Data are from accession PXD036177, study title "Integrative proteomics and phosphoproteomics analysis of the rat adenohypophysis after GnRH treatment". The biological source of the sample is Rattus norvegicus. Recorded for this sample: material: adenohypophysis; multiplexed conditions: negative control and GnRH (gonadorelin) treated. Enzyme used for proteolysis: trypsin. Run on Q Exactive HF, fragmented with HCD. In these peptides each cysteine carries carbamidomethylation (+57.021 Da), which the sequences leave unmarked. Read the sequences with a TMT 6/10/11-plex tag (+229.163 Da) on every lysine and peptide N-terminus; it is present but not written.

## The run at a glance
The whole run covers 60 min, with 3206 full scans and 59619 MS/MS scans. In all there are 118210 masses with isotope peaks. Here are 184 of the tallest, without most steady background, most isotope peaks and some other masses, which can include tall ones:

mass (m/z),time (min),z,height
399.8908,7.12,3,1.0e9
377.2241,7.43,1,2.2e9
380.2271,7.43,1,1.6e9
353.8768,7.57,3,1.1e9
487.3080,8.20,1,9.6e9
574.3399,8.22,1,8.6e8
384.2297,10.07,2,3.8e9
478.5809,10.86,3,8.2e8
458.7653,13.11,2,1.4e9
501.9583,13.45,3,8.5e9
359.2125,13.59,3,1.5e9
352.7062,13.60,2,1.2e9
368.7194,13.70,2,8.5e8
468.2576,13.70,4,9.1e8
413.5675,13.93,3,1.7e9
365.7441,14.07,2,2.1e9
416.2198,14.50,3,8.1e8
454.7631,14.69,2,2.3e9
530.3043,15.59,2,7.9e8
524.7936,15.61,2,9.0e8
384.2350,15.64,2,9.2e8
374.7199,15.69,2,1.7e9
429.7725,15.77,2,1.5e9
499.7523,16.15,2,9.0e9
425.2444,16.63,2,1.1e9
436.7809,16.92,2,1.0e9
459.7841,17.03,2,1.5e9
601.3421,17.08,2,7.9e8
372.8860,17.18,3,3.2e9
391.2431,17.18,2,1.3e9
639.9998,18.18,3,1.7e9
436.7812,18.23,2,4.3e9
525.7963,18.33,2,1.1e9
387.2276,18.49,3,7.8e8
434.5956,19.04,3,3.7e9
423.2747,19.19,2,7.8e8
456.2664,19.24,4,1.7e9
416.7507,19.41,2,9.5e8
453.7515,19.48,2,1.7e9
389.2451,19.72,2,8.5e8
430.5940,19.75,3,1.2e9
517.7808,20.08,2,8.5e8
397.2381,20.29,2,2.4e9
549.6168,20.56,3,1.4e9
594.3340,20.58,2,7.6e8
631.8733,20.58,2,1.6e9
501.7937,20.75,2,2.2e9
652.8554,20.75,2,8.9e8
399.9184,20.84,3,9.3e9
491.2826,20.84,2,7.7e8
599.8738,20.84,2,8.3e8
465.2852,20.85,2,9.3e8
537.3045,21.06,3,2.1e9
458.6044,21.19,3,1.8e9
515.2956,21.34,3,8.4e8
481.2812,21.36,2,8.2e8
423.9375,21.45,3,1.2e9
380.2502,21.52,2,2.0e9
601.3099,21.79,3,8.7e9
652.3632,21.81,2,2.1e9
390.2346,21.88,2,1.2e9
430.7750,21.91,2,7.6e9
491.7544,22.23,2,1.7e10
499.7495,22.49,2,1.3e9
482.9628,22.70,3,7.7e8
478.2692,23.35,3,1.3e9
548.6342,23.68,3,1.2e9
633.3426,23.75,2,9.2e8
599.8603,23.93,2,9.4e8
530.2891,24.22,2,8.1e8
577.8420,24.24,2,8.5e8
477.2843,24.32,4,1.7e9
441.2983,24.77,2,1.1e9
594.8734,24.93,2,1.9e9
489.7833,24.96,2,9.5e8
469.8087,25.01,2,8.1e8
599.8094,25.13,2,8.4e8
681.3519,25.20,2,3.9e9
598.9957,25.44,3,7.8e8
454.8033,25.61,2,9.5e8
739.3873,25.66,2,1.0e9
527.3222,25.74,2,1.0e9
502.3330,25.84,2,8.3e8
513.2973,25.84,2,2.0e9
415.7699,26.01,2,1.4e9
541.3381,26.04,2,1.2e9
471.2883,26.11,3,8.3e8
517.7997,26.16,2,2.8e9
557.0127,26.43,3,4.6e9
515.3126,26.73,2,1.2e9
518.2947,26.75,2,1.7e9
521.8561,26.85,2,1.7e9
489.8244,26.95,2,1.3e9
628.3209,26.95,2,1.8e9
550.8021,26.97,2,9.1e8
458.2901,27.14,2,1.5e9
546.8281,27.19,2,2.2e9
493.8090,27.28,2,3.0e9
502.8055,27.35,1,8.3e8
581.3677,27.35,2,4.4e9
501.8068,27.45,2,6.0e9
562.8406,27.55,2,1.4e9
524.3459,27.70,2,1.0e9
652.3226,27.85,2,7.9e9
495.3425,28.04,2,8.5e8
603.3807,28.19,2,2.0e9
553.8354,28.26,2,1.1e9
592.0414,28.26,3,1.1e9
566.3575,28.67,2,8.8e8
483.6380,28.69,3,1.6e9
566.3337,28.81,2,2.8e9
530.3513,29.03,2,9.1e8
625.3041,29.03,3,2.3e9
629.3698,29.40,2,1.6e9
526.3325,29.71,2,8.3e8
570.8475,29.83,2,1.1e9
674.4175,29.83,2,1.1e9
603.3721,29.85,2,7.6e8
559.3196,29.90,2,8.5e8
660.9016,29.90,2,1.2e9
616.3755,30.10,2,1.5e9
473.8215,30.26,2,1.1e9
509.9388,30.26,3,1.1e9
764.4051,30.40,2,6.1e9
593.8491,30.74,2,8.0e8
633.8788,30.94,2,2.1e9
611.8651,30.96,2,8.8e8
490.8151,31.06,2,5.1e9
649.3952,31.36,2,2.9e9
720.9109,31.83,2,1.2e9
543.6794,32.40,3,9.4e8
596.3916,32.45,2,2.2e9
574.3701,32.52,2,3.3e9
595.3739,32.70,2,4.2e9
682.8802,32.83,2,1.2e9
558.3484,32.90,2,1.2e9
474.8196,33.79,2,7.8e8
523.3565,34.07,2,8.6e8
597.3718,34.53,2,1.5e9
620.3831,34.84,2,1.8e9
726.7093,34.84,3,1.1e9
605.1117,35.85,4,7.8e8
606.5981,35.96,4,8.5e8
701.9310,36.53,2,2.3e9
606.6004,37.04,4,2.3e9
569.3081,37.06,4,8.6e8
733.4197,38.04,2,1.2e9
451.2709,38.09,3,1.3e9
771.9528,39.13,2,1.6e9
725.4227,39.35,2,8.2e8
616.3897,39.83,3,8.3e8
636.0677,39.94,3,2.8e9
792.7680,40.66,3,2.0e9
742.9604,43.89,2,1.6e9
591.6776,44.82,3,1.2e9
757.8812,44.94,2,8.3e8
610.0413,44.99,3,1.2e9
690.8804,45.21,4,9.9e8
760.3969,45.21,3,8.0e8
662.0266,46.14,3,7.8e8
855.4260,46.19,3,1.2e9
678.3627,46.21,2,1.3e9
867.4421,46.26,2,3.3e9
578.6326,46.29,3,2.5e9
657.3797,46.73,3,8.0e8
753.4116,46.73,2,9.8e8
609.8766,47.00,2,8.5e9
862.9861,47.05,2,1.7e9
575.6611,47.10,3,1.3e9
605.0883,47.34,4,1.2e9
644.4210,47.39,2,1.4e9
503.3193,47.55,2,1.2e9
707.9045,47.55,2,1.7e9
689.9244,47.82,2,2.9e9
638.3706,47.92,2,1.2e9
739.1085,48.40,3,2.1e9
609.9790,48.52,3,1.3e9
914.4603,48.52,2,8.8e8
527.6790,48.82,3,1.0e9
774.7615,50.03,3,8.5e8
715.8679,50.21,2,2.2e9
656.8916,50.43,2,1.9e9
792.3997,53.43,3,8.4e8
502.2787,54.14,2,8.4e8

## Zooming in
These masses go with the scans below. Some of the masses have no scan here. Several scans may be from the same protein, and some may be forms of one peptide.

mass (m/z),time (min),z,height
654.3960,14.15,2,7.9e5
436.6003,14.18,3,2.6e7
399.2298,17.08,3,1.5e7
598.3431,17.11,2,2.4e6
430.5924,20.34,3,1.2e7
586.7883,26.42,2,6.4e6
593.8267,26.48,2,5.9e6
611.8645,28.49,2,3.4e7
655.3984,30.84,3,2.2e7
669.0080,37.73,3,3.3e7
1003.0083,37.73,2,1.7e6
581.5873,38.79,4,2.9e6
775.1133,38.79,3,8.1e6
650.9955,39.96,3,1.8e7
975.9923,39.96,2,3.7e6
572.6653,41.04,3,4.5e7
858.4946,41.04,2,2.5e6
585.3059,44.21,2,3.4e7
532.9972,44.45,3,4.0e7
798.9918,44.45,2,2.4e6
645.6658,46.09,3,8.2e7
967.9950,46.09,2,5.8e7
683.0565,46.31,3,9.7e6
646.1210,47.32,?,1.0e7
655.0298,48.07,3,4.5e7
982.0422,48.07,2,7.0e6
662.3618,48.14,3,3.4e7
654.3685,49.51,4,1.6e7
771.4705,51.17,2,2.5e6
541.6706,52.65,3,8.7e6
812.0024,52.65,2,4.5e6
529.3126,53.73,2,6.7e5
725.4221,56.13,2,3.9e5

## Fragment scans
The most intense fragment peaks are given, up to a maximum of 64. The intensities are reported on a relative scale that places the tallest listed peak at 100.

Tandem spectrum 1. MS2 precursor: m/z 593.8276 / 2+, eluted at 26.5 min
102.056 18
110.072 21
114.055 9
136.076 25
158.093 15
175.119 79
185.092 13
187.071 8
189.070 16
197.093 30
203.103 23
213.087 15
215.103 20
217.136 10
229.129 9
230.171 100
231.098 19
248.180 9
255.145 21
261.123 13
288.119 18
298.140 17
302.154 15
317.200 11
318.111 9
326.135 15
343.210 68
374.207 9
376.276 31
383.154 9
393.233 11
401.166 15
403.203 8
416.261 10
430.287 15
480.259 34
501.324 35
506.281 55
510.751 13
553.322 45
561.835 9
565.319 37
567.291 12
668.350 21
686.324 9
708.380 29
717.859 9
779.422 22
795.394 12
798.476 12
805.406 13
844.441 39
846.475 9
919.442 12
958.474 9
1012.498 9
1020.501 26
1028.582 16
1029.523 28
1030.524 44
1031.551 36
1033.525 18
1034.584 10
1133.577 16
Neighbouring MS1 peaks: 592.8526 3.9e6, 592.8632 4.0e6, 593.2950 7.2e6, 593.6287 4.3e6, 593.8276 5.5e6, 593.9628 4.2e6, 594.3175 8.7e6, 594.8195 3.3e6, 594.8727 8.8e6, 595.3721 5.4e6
Best candidate: SLAPMDAPR
Confidence: good, 95%
Annotation:
  175.119 y1+
  343.210 y3+
  686.324 y6+
  317.200 b1+
  430.287 b2+
  501.324 b3+
  844.441 b6+
  158.093 y1-NH3+
  255.145 y2-NH3+
  318.111 int MDA
  230.171 cleaved tag

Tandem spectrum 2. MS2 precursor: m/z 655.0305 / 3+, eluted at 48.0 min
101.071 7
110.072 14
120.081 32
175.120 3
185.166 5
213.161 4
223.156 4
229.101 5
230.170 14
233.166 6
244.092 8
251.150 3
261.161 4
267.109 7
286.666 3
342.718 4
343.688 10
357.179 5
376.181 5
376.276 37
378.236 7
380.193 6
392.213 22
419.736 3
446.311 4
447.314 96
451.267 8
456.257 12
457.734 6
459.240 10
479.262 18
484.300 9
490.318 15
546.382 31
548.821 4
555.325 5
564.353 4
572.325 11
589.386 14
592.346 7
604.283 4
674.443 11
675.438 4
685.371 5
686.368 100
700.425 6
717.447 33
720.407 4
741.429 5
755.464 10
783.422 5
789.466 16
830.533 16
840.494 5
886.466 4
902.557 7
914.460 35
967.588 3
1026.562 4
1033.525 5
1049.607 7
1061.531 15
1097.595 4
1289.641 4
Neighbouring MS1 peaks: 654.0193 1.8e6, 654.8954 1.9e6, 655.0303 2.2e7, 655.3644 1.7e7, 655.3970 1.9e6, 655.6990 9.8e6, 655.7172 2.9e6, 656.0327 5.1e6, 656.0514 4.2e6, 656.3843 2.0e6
Best candidate: NDLNPMFLDQVAK
Confidence: firm, 99%
Annotation:
  376.276 y1+
  447.314 y2+
  546.382 y3+
  674.443 y4+
  789.466 y5+
  902.557 y6+
  459.240 b2+
  572.325 b3+
  686.368 b4+
  783.422 b5+
  914.460 b6+
  1061.531 b7+
  1289.641 b9+
  886.466 a6+
  229.101 int PM
  233.166 int FL-CO
  244.092 int DQ
  261.161 int FL
  357.179 int LDQ
  604.283 int PMFLD
  101.071 Imm-Q
  120.081 Imm-F
  230.170 cleaved tag

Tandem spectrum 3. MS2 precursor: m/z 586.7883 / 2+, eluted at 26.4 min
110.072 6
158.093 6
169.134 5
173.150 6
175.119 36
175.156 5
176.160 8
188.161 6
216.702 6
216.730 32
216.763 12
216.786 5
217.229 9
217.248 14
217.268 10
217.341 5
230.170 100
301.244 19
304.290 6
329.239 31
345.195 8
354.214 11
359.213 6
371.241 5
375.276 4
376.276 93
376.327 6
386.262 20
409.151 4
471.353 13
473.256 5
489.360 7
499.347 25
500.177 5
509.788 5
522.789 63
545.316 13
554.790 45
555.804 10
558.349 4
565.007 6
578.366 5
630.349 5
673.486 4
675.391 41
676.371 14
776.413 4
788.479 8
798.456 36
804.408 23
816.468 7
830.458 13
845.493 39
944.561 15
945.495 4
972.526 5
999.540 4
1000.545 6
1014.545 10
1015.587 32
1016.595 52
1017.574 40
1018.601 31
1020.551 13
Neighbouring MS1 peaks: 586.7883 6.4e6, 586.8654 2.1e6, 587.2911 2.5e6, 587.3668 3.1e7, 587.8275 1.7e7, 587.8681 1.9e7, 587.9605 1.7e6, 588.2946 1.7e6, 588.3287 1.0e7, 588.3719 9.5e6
Best candidate: unknown

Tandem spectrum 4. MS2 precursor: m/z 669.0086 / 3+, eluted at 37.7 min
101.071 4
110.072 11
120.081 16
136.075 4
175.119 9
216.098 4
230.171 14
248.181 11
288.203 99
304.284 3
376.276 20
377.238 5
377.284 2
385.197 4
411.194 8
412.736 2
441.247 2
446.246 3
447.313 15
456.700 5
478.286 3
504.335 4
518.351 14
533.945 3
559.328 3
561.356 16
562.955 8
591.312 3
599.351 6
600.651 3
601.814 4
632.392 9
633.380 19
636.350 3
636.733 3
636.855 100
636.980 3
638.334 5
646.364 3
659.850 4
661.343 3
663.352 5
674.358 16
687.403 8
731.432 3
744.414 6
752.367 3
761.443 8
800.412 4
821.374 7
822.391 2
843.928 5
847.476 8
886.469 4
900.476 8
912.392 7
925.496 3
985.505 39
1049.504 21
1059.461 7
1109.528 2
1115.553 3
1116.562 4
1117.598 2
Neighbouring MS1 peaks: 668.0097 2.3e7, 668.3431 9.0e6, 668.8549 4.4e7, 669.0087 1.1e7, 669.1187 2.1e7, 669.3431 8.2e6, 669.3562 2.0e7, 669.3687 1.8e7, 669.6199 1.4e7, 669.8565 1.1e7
Best candidate: TFCNCFVSQAGQK
Confidence: good, 90%
Annotation:
  376.276 y1+
  504.335 y2+
  561.356 y3+
  632.392 y4+
  478.286 b2+
  752.367 b4+
  912.392 b5+
  1059.461 b6+
  101.071 Imm-Q
  120.081 Imm-F
  230.171 cleaved tag

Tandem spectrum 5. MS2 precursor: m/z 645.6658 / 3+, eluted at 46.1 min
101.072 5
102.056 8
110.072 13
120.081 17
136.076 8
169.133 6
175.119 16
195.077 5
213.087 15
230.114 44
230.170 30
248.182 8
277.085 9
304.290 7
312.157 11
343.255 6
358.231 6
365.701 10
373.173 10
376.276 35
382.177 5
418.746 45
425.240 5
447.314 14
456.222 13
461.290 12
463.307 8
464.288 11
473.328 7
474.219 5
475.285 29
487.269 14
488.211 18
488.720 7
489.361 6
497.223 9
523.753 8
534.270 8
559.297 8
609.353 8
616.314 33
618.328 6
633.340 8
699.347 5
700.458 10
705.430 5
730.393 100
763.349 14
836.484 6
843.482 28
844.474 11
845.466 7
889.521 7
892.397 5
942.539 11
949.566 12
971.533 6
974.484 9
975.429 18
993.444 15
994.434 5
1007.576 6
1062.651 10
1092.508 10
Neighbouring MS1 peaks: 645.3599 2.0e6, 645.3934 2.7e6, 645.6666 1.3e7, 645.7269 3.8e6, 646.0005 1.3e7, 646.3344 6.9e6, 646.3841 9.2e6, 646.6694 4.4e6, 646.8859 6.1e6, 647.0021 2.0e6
Best candidate: GAEEM[Oxidation]ETVIPVDIMR
Confidence: firm, 99%
Annotation:
  175.119 y1+
  534.270 y4+
  633.340 y5+
  730.393 y6+
  365.701 y6++
  843.482 y7+
  942.539 y8+
  358.231 b2+
  487.269 b3+
  616.314 b4+
  763.349 b5+
  892.397 b6+
  993.444 b7+
  1092.508 b8+
  975.429 b7-H2O+
  312.157 int PVD
  425.240 int IPVD
  102.056 Imm-E
  230.170 cleaved tag

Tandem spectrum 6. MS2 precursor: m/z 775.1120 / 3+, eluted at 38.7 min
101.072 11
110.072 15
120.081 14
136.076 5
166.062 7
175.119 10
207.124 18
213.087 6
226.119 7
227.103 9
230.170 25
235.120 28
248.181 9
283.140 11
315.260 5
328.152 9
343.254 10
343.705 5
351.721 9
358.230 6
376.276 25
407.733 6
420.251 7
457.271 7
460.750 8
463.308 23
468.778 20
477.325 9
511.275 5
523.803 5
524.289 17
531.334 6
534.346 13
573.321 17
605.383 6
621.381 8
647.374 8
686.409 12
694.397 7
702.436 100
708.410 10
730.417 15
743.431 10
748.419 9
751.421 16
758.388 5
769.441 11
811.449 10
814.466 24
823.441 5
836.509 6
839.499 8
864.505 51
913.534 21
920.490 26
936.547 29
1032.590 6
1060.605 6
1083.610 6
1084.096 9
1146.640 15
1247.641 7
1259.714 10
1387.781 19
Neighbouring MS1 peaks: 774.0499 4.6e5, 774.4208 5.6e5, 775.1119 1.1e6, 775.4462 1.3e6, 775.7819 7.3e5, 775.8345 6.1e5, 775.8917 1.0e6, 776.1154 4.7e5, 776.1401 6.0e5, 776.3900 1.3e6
Best candidate: ISTYGLPAGGIQPHPQTK
Confidence: firm, 99%
Annotation:
  376.276 y1+
  477.325 y2+
  605.383 y3+
  702.436 y4+
  351.721 y4++
  839.499 y5+
  420.251 y5++
  936.547 y6+
  468.778 y6++
  730.417 y12++
  343.254 b1+
  531.334 b3+
  694.397 b4+
  751.421 b5+
  864.505 b6+
  1032.590 b8+
  1146.640 b10+
  1259.714 b11+
  1387.781 b12+
  811.449 b14++
  523.803 y7-H2O++
  524.289 y7-NH3++
  315.260 a1+
  836.509 a6+
  769.441 prec-NH3+++
  207.124 int PH-CO
  226.119 int QP
  235.120 int PH
  283.140 int PAGG
  101.072 Imm-Q
  110.072 Imm-H
  136.076 Imm-Y
  230.170 cleaved tag

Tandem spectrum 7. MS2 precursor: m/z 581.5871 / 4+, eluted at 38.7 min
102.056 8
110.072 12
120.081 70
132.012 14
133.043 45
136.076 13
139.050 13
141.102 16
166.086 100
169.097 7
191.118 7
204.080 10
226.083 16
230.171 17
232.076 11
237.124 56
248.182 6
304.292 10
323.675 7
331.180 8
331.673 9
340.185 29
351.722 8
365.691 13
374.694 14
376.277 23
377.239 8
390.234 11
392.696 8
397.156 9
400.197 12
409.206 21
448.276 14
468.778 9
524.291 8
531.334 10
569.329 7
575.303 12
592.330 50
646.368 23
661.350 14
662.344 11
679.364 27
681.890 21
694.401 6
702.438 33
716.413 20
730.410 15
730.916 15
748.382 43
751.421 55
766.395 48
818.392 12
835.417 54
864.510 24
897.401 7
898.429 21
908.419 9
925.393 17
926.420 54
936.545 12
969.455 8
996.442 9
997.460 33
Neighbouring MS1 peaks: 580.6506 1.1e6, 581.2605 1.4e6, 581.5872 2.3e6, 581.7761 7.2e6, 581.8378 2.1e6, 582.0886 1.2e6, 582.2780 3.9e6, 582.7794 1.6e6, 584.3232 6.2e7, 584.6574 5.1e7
Same neutral mass as scan 6, in a different charge state and at about the same time. The peaks in common include that scan's b5+, b6+, y1+, y4+, y4++, y6+, y6++ and y12++.
Best candidate: ISTYGLPAGGIQPHPQTK
Confidence: firm, 99%
Annotation:
  376.277 y1+
  702.438 y4+
  351.722 y4++
  936.545 y6+
  468.778 y6++
  646.368 y10++
  681.890 y11++
  730.410 y12++
  531.334 b3+
  694.401 b4+
  751.421 b5+
  864.510 b6+
  524.291 y7-NH3++
  110.072 Imm-H
  136.076 Imm-Y
  230.171 cleaved tag
  730.916 y12++ isotope

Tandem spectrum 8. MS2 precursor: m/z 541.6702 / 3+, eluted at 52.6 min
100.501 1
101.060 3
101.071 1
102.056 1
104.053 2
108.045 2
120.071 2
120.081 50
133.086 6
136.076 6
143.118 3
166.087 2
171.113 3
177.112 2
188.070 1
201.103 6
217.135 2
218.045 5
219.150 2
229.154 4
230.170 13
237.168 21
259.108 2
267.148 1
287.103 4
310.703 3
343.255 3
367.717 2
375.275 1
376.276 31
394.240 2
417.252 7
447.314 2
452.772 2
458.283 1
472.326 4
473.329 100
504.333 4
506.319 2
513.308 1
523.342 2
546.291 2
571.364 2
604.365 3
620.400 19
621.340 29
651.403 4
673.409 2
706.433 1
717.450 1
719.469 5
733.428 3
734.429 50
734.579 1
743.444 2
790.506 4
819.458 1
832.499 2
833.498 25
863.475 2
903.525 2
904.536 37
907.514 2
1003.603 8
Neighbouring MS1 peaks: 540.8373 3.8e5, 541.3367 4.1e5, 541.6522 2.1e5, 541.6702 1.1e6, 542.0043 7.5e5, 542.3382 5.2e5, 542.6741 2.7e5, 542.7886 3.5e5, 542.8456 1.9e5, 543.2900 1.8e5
Best candidate: LYDIVAVFPK
Confidence: firm, 99%
Annotation:
  376.276 y1+
  473.329 y2+
  237.168 y2++
  620.400 y3+
  310.703 y3++
  719.469 y4+
  790.506 y5+
  343.255 b1+
  506.319 b2+
  621.340 b3+
  734.429 b4+
  833.498 b5+
  904.536 b6+
  1003.603 b7+
  706.433 a4+
  143.118 int VA-CO
  171.113 int VA
  417.252 int VAVF
  120.081 Imm-F
  136.076 Imm-Y
  230.170 cleaved tag

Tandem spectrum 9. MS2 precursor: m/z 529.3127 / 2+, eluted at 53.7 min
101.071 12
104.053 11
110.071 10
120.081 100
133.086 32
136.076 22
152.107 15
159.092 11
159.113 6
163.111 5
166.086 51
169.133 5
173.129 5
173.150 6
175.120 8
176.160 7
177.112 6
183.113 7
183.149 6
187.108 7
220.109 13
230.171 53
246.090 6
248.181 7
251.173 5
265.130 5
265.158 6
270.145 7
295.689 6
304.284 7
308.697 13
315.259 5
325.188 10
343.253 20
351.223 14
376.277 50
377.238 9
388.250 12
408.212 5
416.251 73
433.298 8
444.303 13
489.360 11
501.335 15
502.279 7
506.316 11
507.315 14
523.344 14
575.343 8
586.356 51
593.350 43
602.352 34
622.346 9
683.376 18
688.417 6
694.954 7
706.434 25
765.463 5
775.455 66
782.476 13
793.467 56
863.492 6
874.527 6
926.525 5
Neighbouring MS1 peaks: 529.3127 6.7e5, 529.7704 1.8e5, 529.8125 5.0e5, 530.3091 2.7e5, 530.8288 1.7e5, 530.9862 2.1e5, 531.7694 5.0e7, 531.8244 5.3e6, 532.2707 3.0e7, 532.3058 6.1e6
Best candidate: IYSISVF
Confidence: good, 85%
Other contenders: LYSLSVF (speculative, 5%); IYSLSVF (speculative, 5%)
Annotation for the first candidate:
  166.086 y1+
  265.158 y2+
  343.253 b1+
  506.316 b2+
  593.350 b3+
  706.434 b4+
  793.467 b5+
  575.343 b3-H2O+
  688.417 b4-H2O+
  775.455 b5-H2O+
  874.527 b6-H2O+
  315.259 a1+
  120.081 Imm-F
  136.076 Imm-Y
  230.171 cleaved tag

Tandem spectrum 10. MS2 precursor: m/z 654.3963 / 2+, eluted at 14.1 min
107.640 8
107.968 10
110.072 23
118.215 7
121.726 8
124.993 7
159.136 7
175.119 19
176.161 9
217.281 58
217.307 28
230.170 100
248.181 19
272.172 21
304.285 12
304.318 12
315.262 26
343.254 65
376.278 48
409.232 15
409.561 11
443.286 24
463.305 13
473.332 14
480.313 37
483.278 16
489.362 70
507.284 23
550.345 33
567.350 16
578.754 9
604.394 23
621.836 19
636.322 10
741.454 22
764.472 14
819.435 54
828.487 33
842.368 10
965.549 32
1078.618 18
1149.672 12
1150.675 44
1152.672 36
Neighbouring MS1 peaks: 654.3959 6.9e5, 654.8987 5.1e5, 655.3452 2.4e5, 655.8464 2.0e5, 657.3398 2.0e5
Best candidate: LHSHDIK
Confidence: firm, 99%
Annotation:
  376.278 y1+
  489.362 y2+
  604.394 y3+
  741.454 y4+
  828.487 y5+
  965.549 y6+
  483.278 y6++
  343.254 b1+
  480.313 b2+
  567.350 b3+
  819.435 b5+
  315.262 a1+
  110.072 Imm-H
  230.170 cleaved tag

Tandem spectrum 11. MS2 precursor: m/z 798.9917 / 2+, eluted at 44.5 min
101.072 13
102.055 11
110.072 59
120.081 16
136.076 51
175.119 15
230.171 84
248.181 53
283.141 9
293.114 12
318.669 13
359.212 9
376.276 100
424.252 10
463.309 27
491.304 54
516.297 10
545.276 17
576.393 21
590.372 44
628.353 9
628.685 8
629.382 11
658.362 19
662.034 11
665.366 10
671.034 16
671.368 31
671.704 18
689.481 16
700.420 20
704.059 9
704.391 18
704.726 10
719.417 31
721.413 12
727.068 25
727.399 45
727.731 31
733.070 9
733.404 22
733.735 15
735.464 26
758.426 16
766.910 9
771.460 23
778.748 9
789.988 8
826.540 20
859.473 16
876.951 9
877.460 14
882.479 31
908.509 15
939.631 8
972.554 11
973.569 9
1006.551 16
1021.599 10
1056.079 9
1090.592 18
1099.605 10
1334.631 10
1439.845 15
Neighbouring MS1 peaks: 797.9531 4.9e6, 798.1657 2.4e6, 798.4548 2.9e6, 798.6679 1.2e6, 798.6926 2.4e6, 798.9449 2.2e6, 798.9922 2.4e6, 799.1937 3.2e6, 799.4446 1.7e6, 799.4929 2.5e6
Best candidate: EGEIIHLISK
Confidence: firm, 99%
Annotation:
  376.276 y1+
  463.309 y2+
  576.393 y3+
  689.481 y4+
  826.540 y5+
  939.631 y6+
  359.212 b1+
  545.276 b3+
  658.362 b4+
  771.460 b5+
  908.509 b6+
  1021.599 b7+
  789.988 prec-H2O++
  102.055 Imm-E
  110.072 Imm-H
  230.171 cleaved tag

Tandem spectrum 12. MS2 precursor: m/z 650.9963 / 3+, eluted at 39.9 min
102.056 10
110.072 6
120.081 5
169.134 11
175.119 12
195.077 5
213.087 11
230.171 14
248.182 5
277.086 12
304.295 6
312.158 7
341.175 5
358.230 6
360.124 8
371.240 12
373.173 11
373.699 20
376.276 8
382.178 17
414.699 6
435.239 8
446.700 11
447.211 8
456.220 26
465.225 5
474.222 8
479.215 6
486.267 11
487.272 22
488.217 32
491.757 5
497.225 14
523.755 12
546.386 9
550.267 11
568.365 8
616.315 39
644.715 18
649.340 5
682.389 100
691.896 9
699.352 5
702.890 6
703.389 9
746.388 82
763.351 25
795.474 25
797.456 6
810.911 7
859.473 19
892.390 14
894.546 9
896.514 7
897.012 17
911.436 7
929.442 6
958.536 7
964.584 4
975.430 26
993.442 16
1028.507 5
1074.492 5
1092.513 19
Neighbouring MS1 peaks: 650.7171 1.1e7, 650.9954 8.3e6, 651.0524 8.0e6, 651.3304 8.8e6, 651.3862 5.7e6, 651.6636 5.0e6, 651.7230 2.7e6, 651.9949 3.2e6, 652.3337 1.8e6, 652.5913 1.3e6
Against scan 5, the neutral mass is about 15.99 Da heavier. Recurring here: that scan's b2+, b3+, b4+, b5+, b6+, b7+, b8+ and y1+. Moved by the same mass, divided by the ion's charge: that scan's y4+ to 550.267, y5+ to 649.340, y6+ to 746.388, y6++ to 373.699, y7+ to 859.473.
Best candidate: GAEEM[Oxidation]ETVIPVDIM[Oxidation]R
Confidence: firm, 99%
Annotation:
  175.119 y1+
  435.239 y3+
  550.267 y4+
  649.340 y5+
  746.388 y6+
  373.699 y6++
  859.473 y7+
  958.536 y8+
  358.230 b2+
  487.272 b3+
  616.315 b4+
  763.351 b5+
  892.390 b6+
  993.442 b7+
  1092.513 b8+
  371.240 y3-CH4SO+
  486.267 y4-CH4SO+
  682.389 y6-CH4SO+
  795.474 y7-CH4SO+
  894.546 y8-CH4SO+
  699.352 b5-CH4SO+
  929.442 b7-CH4SO+
  975.430 b7-H2O+
  1028.507 b8-CH4SO+
  1074.492 b8-H2O+
  312.158 int PVD
  102.056 Imm-E
  230.171 cleaved tag

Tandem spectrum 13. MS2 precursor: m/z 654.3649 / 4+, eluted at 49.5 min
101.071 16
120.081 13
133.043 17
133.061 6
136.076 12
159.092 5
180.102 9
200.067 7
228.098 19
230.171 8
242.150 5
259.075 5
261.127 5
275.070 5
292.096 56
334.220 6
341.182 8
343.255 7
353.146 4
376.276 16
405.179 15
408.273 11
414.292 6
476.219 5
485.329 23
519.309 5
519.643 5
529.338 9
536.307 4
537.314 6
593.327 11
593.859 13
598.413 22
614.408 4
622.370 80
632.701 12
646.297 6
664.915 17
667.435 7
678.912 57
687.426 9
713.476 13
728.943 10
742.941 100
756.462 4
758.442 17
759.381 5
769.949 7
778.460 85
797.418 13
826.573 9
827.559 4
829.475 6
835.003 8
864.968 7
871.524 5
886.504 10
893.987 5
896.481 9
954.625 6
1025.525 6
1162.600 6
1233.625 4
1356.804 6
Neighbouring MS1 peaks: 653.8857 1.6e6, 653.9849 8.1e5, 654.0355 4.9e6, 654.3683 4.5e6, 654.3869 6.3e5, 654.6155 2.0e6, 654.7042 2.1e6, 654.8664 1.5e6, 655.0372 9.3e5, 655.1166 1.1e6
Best candidate: IAAICAGPTALLAHEVGFGCK
Confidence: firm, 99%
Annotation:
  376.276 y1+
  536.307 y2+
  593.327 y3+
  797.418 y5+
  896.481 y6+
  1025.525 y7+
  1162.600 y8+
  1233.625 y9+
  864.968 y14++
  343.255 b1+
  414.292 b2+
  485.329 b3+
  598.413 b4+
  758.442 b5+
  829.475 b6+
  886.504 b7+
  120.081 Imm-F
  133.043 Imm-C(cam)
  230.171 cleaved tag

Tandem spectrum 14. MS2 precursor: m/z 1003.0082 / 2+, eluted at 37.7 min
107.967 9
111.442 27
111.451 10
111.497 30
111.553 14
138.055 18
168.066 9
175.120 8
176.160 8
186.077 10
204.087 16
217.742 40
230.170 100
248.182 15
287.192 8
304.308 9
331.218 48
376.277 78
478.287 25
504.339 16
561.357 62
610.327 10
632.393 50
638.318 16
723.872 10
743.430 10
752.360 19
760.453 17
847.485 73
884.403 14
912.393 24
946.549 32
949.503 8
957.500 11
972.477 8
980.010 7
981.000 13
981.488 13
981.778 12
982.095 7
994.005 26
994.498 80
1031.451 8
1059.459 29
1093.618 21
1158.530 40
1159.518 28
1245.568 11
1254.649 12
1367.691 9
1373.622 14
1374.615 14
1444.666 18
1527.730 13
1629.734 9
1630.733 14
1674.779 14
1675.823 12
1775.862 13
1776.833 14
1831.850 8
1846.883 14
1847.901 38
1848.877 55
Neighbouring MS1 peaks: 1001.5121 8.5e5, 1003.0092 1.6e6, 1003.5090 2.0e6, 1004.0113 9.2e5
Same neutral mass as scan 4, in a different charge state and at about the same time. The peaks in common include that scan's b2+, b4+, b5+, b6+, y1+, y2+, y3+ and y4+.
Best candidate: TFCNCFVSQAGQK
Confidence: firm, 99%
Annotation:
  376.277 y1+
  504.339 y2+
  561.357 y3+
  632.393 y4+
  760.453 y5+
  847.485 y6+
  946.549 y7+
  1093.618 y8+
  1367.691 y10+
  1527.730 y11+
  331.218 b1+
  478.287 b2+
  638.318 b3+
  752.360 b4+
  912.393 b5+
  1059.459 b6+
  1158.530 b7+
  1245.568 b8+
  1373.622 b9+
  1444.666 b10+
  1629.734 b12+
  743.430 y5-NH3+
  610.327 a3+
  884.403 a5+
  994.005 prec-H2O++
  994.498 prec-NH3++
  230.170 cleaved tag
  1374.615 b9+ isotope
  1630.733 b12+ isotope

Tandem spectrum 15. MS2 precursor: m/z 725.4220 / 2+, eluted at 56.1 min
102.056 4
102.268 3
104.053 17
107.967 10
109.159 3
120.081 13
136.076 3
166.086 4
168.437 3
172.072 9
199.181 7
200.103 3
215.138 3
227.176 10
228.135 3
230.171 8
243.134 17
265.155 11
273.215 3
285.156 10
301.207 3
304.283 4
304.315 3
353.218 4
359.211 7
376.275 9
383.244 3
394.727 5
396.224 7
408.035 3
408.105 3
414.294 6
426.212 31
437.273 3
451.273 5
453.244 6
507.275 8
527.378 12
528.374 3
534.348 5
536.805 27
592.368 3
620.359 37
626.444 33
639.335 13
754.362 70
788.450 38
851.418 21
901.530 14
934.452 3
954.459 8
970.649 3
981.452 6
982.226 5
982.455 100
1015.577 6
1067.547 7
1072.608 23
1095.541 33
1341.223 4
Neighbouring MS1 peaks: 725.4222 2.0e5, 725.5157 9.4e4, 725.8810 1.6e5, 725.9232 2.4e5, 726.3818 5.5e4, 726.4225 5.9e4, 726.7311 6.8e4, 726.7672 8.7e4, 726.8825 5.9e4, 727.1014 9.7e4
Best candidate: NYLPAINGIVF
Confidence: firm, 99%
Annotation:
  166.086 y1+
  265.155 y2+
  507.275 b2+
  620.359 b3+
  788.450 b5+
  901.530 b6+
  1015.577 b7+
  1072.608 b8+
  592.368 a3+
  285.156 int ING
  396.224 int PAIN
  453.244 int PAING
  120.081 Imm-F
  136.076 Imm-Y
  230.171 cleaved tag

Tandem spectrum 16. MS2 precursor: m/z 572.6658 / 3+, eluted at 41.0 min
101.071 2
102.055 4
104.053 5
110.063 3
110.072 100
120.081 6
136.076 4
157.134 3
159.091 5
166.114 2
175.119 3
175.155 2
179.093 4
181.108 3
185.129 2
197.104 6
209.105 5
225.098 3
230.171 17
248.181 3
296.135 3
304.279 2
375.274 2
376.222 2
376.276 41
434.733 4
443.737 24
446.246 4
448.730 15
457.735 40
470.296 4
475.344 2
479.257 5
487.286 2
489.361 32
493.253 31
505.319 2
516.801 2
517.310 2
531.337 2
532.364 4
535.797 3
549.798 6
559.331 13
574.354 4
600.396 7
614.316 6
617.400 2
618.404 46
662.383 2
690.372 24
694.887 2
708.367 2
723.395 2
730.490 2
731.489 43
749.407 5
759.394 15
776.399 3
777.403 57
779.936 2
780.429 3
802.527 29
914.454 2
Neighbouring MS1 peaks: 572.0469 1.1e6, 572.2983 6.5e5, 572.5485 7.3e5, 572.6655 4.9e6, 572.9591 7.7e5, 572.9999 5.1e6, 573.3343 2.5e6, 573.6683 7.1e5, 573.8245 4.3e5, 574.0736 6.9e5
Best candidate: ESLMSHAIELK
Confidence: firm, 99%
Annotation:
  376.276 y1+
  489.361 y2+
  618.404 y3+
  731.489 y4+
  802.527 y5+
  470.296 y6++
  446.246 b2+
  559.331 b3+
  690.372 b4+
  777.403 b5+
  457.735 b6++
  493.253 b7++
  549.798 b8++
  614.316 b9++
  600.396 y3-H2O+
  759.394 b5-H2O+
  448.730 b6-H2O++
  531.337 a3+
  749.407 a5+
  157.134 int AI-CO
  181.108 int HA-CO
  185.129 int AI
  197.104 int SH-CO
  209.105 int HA
  225.098 int SH
  296.135 int SHA
  102.055 Imm-E
  104.053 Imm-M
  110.072 Imm-H
  230.171 cleaved tag

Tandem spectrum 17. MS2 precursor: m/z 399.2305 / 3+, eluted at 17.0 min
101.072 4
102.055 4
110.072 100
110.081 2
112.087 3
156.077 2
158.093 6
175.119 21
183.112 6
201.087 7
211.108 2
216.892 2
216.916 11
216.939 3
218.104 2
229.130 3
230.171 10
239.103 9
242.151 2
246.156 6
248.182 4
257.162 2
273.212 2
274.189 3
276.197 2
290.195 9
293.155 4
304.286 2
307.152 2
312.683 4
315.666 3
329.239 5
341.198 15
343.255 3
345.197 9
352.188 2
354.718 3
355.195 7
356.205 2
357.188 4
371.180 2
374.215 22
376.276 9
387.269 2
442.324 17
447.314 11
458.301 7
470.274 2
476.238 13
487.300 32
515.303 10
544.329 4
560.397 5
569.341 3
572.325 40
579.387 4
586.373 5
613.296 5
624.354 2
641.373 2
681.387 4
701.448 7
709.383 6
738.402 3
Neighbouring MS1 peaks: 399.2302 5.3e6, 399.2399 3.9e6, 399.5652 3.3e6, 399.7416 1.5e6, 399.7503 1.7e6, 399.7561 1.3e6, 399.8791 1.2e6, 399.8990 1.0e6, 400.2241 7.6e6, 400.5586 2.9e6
Best candidate: DLGGHLQAR
Confidence: firm, 99%
Annotation:
  175.119 y1+
  246.156 y2+
  374.215 y3+
  487.300 y4+
  624.354 y5+
  312.683 y5++
  738.402 y7+
  345.197 b1+
  515.303 b3+
  572.325 b4+
  709.383 b5+
  355.195 b5++
  158.093 y1-NH3+
  229.130 y2-NH3+
  356.205 y3-H2O+
  357.188 y3-NH3+
  470.274 y4-NH3+
  544.329 a4+
  681.387 a5+
  242.151 int LQ
  101.072 Imm-Q
  110.072 Imm-H
  112.087 Imm-R-NH3
  230.171 cleaved tag

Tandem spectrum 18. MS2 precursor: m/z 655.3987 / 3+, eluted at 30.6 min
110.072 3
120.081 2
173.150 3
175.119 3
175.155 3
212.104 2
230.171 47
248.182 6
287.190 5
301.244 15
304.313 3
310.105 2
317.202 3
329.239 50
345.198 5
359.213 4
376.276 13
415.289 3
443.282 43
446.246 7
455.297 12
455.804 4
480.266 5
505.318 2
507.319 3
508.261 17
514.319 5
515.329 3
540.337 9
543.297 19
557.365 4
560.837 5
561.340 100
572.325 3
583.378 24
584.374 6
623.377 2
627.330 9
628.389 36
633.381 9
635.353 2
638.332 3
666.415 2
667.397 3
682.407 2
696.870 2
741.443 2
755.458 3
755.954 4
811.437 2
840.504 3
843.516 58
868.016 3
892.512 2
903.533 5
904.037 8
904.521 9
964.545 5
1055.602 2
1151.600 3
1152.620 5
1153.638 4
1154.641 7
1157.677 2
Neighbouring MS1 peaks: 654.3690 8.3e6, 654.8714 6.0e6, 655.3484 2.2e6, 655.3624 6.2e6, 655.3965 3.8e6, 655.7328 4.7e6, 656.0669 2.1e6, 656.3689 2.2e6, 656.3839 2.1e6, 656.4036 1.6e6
Best candidate: GPAPKPDPLAGEK
Confidence: firm, 98%
Annotation:
  376.276 y1+
  505.318 y2+
  633.381 y4+
  843.516 y6+
  1055.602 y8+
  755.458 y10++
  287.190 b1+
  455.297 b5++
  561.340 b7++
  666.415 b9++
  667.397 int PKPD
  230.171 cleaved tag
  755.954 y10++ isotope

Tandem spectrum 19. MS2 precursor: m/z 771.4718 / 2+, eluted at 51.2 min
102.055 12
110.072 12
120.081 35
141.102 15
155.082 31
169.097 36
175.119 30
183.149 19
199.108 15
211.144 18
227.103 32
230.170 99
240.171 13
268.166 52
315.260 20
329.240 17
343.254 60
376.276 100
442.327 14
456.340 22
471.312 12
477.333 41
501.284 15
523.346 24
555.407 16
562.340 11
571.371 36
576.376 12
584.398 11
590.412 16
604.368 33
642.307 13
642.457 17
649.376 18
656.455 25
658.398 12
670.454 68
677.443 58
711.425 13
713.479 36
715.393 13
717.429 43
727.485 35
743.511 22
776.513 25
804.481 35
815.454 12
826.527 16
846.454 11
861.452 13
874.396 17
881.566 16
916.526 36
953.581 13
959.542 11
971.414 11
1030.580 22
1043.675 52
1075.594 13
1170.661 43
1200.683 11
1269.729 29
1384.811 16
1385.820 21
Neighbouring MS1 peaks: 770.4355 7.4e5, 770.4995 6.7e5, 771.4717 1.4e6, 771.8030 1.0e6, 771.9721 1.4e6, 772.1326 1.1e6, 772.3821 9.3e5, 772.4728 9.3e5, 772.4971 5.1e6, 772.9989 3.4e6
Best candidate: IIDFIYTAK
Confidence: fair, 75%
Annotation:
  376.276 y1+
  711.425 y4+
  343.254 b1+
  456.340 b2+
  571.371 b3+
  315.260 a1+
  120.081 Imm-F
  230.170 cleaved tag
Probable co-eluting peptide: IYPEEITPLLPAVSGEK, charge 3, m/z 772.12; its peaks: y3+ 562.340, y4+ 649.376, b5+ 861.452, y7+ 916.526, b7+ 1075.594

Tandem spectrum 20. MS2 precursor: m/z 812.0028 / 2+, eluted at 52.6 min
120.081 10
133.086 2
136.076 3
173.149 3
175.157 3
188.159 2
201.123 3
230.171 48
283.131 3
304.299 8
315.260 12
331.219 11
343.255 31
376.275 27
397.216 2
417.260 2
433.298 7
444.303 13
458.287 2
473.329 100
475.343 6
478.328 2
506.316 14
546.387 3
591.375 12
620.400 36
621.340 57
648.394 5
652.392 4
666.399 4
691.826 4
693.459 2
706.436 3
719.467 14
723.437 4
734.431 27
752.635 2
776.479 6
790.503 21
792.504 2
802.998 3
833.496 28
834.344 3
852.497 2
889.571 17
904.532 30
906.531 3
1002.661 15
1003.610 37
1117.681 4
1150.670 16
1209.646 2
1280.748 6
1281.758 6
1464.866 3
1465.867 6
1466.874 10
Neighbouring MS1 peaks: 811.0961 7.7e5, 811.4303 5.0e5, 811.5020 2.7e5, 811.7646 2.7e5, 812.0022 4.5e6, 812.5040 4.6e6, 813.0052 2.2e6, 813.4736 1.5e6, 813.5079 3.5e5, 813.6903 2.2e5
The same neutral mass as scan 8, at another charge and at about the same time. Shared peaks include that scan's b5+, b6+, b7+, y1+, y2+, y3+, y4+ and y5+.
Best candidate: LYDIVAVFPK
Confidence: firm, 99%
Annotation:
  376.275 y1+
  473.329 y2+
  620.400 y3+
  719.467 y4+
  790.503 y5+
  889.571 y6+
  1002.661 y7+
  1117.681 y8+
  1280.748 y9+
  343.255 b1+
  506.316 b2+
  621.340 b3+
  734.431 b4+
  833.496 b5+
  904.532 b6+
  1003.610 b7+
  1150.670 b8+
  315.260 a1+
  478.328 a2+
  706.436 a4+
  802.998 prec-H2O++
  120.081 Imm-F
  136.076 Imm-Y
  230.171 cleaved tag
  1281.758 y9+ isotope

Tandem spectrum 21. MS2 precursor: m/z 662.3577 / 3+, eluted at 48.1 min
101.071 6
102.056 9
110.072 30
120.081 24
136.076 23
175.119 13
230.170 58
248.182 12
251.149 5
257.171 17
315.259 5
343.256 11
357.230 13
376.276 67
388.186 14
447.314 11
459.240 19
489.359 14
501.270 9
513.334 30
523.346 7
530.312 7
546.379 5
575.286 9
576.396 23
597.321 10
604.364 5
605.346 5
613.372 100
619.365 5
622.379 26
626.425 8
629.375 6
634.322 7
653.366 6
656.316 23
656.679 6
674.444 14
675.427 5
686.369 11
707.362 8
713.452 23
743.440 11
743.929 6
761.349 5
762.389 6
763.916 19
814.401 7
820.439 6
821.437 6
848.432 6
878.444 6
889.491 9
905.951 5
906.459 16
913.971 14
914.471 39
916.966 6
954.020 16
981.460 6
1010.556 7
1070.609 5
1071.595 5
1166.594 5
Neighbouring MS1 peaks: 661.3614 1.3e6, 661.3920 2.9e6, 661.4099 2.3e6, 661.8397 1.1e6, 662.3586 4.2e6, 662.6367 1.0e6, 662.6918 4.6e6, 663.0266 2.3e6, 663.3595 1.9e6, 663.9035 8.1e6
Against scan 2, this peptide measures about 21.98 Da heavier. Shared peaks include that scan's b2+, b4+, b6+, y1+, y2+, y3+ and y4+.
Best candidate: NDLNPMFLDQVAK plus a sodium ion in place of a proton (+21.982 Da), site not determined
Confidence: good, 90%
Annotation:
  376.276 y1+
  447.314 y2+
  546.379 y3+
  674.444 y4+
  1071.595 y7+
  707.362 y10++
  763.916 y11++
  821.437 y12++
  459.240 b2+
  686.369 b4+
  914.471 b6+
  656.679 prec-NH3+++
  101.071 Imm-Q
  120.081 Imm-F
  230.170 cleaved tag

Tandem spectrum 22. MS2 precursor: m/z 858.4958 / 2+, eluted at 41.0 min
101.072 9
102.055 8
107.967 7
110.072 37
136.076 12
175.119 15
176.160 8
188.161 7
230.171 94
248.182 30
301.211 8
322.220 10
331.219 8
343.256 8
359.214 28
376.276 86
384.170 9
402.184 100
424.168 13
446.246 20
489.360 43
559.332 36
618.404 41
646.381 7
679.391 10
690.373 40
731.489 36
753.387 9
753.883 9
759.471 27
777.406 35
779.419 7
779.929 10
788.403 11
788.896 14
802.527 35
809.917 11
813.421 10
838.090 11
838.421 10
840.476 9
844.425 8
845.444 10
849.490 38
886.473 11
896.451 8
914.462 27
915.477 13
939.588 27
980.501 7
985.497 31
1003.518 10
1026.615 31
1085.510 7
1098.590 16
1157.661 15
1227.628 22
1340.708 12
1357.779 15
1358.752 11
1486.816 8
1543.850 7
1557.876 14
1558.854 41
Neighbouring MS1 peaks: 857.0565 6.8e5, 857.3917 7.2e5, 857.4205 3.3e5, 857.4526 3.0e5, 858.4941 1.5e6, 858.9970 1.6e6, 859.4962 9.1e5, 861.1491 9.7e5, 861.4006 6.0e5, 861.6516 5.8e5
Same neutral mass as scan 16, at another charge and at about the same time. Recurring here: that scan's b3+, b4+, b5+, y1+, y2+, y3+, y4+ and y5+.
Best candidate: ESLMSHAIELK
Confidence: firm, 99%
Annotation:
  376.276 y1+
  489.360 y2+
  618.404 y3+
  731.489 y4+
  802.527 y5+
  939.588 y6+
  1026.615 y7+
  1157.661 y8+
  1357.779 y10+
  679.391 y10++
  359.214 b1+
  446.246 b2+
  559.332 b3+
  690.373 b4+
  777.406 b5+
  914.462 b6+
  985.497 b7+
  1098.590 b8+
  1227.628 b9+
  1340.708 b10+
  896.451 b6-H2O+
  331.219 a1+
  886.473 a6+
  849.490 prec-H2O++
  102.055 Imm-E
  110.072 Imm-H
  230.171 cleaved tag

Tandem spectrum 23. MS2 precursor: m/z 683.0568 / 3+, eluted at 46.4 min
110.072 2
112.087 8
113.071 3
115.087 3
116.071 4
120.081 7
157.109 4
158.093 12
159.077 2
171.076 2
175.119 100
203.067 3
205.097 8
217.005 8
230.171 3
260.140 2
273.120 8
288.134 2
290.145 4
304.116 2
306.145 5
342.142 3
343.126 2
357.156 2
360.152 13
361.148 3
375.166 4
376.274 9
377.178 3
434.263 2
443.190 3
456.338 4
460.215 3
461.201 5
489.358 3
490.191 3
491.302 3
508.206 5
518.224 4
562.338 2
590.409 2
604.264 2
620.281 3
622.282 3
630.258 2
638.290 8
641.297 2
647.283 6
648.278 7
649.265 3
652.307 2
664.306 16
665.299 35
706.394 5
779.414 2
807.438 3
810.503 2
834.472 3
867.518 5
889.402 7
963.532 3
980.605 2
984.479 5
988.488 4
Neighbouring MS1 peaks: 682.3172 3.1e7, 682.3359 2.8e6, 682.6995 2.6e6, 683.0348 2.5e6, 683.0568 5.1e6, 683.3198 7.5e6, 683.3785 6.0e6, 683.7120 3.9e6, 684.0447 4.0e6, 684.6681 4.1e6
Best candidate: ILPEQGLM[Oxidation]LTGSADK
Confidence: good, 90%
Annotation:
  376.274 y1+
  491.302 y2+
  562.338 y3+
  706.394 y5+
  807.438 y6+
  456.338 b2+
  810.503 b5+
  867.518 b6+
  980.605 b7+
  230.171 cleaved tag

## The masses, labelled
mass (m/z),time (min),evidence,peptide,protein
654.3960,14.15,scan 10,LHSHDIK,Sdf2l1
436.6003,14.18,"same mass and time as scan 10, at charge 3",LHSHDIK,Sdf2l1
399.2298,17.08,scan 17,DLGGHLQAR,Sar1b
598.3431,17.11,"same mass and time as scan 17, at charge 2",DLGGHLQAR,Sar1b
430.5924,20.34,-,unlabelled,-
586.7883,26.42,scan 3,unlabelled,-
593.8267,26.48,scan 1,SLAPMDAPR,Klhl13
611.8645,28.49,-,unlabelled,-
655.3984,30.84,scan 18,GPAPKPDPLAGEK,Cd2ap
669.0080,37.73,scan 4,TFCNCFVSQAGQK,Plaa
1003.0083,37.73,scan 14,TFCNCFVSQAGQK,Plaa
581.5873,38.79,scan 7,ISTYGLPAGGIQPHPQTK,Cd2ap
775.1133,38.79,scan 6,ISTYGLPAGGIQPHPQTK,Cd2ap
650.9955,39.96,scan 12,GAEEM[Oxidation]ETVIPVDIM[Oxidation]R,Park7
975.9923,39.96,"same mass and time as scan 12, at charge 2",GAEEM[Oxidation]ETVIPVDIM[Oxidation]R,Park7
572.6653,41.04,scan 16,ESLMSHAIELK,Plaa
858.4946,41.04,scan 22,ESLMSHAIELK,Plaa
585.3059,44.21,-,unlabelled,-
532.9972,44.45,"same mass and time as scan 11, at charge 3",EGEIIHLISK,Cd2ap
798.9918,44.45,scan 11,EGEIIHLISK,Cd2ap
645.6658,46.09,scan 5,GAEEM[Oxidation]ETVIPVDIMR,Park7
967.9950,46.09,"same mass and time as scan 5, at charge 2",GAEEM[Oxidation]ETVIPVDIMR,Park7
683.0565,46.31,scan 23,ILPEQGLM[Oxidation]LTGSADK,Plaa
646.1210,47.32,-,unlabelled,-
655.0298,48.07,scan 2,NDLNPMFLDQVAK,Plaa
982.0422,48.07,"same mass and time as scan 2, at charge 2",NDLNPMFLDQVAK,Plaa
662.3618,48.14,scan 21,"NDLNPMFLDQVAK and a sodium ion in place of a proton (+21.982 Da), position not fixed by the fragments",Plaa
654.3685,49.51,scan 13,IAAICAGPTALLAHEVGFGCK,Park7
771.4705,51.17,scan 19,IIDFIYTAK (uncertain),"Klhl13, if the peptide is right"
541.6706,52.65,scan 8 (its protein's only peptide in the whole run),LYDIVAVFPK,Rpp30 (rests on one peptide)
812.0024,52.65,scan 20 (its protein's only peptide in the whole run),LYDIVAVFPK,Rpp30 (rests on one peptide)
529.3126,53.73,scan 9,IYSISVF,Plaa (or a close relative)
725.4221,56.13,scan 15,NYLPAINGIVF,Sar1b

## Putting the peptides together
- Scans 2, 4, 9, 14, 16, 21, 22 and 23: 5 peptides of Phospholipase A-2-activating protein (Plaa, P54319). These scans cover residues 159-173, 234-240, 437-449, 662-674 and 681-691 of its 795 residues. 1 of the peptides could also come from a close relative.
- Scans 5, 12 and 13: 2 peptides of Parkinson disease protein 7 homolog (Park7, O88767). These scans cover residues 13-27 and 102-122 of its 189 residues.
- Scans 6, 7, 11 and 18: 3 peptides of CD2-associated protein (Cd2ap, F1LRS8). These scans cover residues 85-102, 292-301 and 347-359 of its 637 residues.
- Scans 15 and 17: 2 peptides of Small COPII coat GTPase SAR1B (Sar1b, Q5HZY2). These scans cover residues 75-83 and 88-98 of its 198 residues.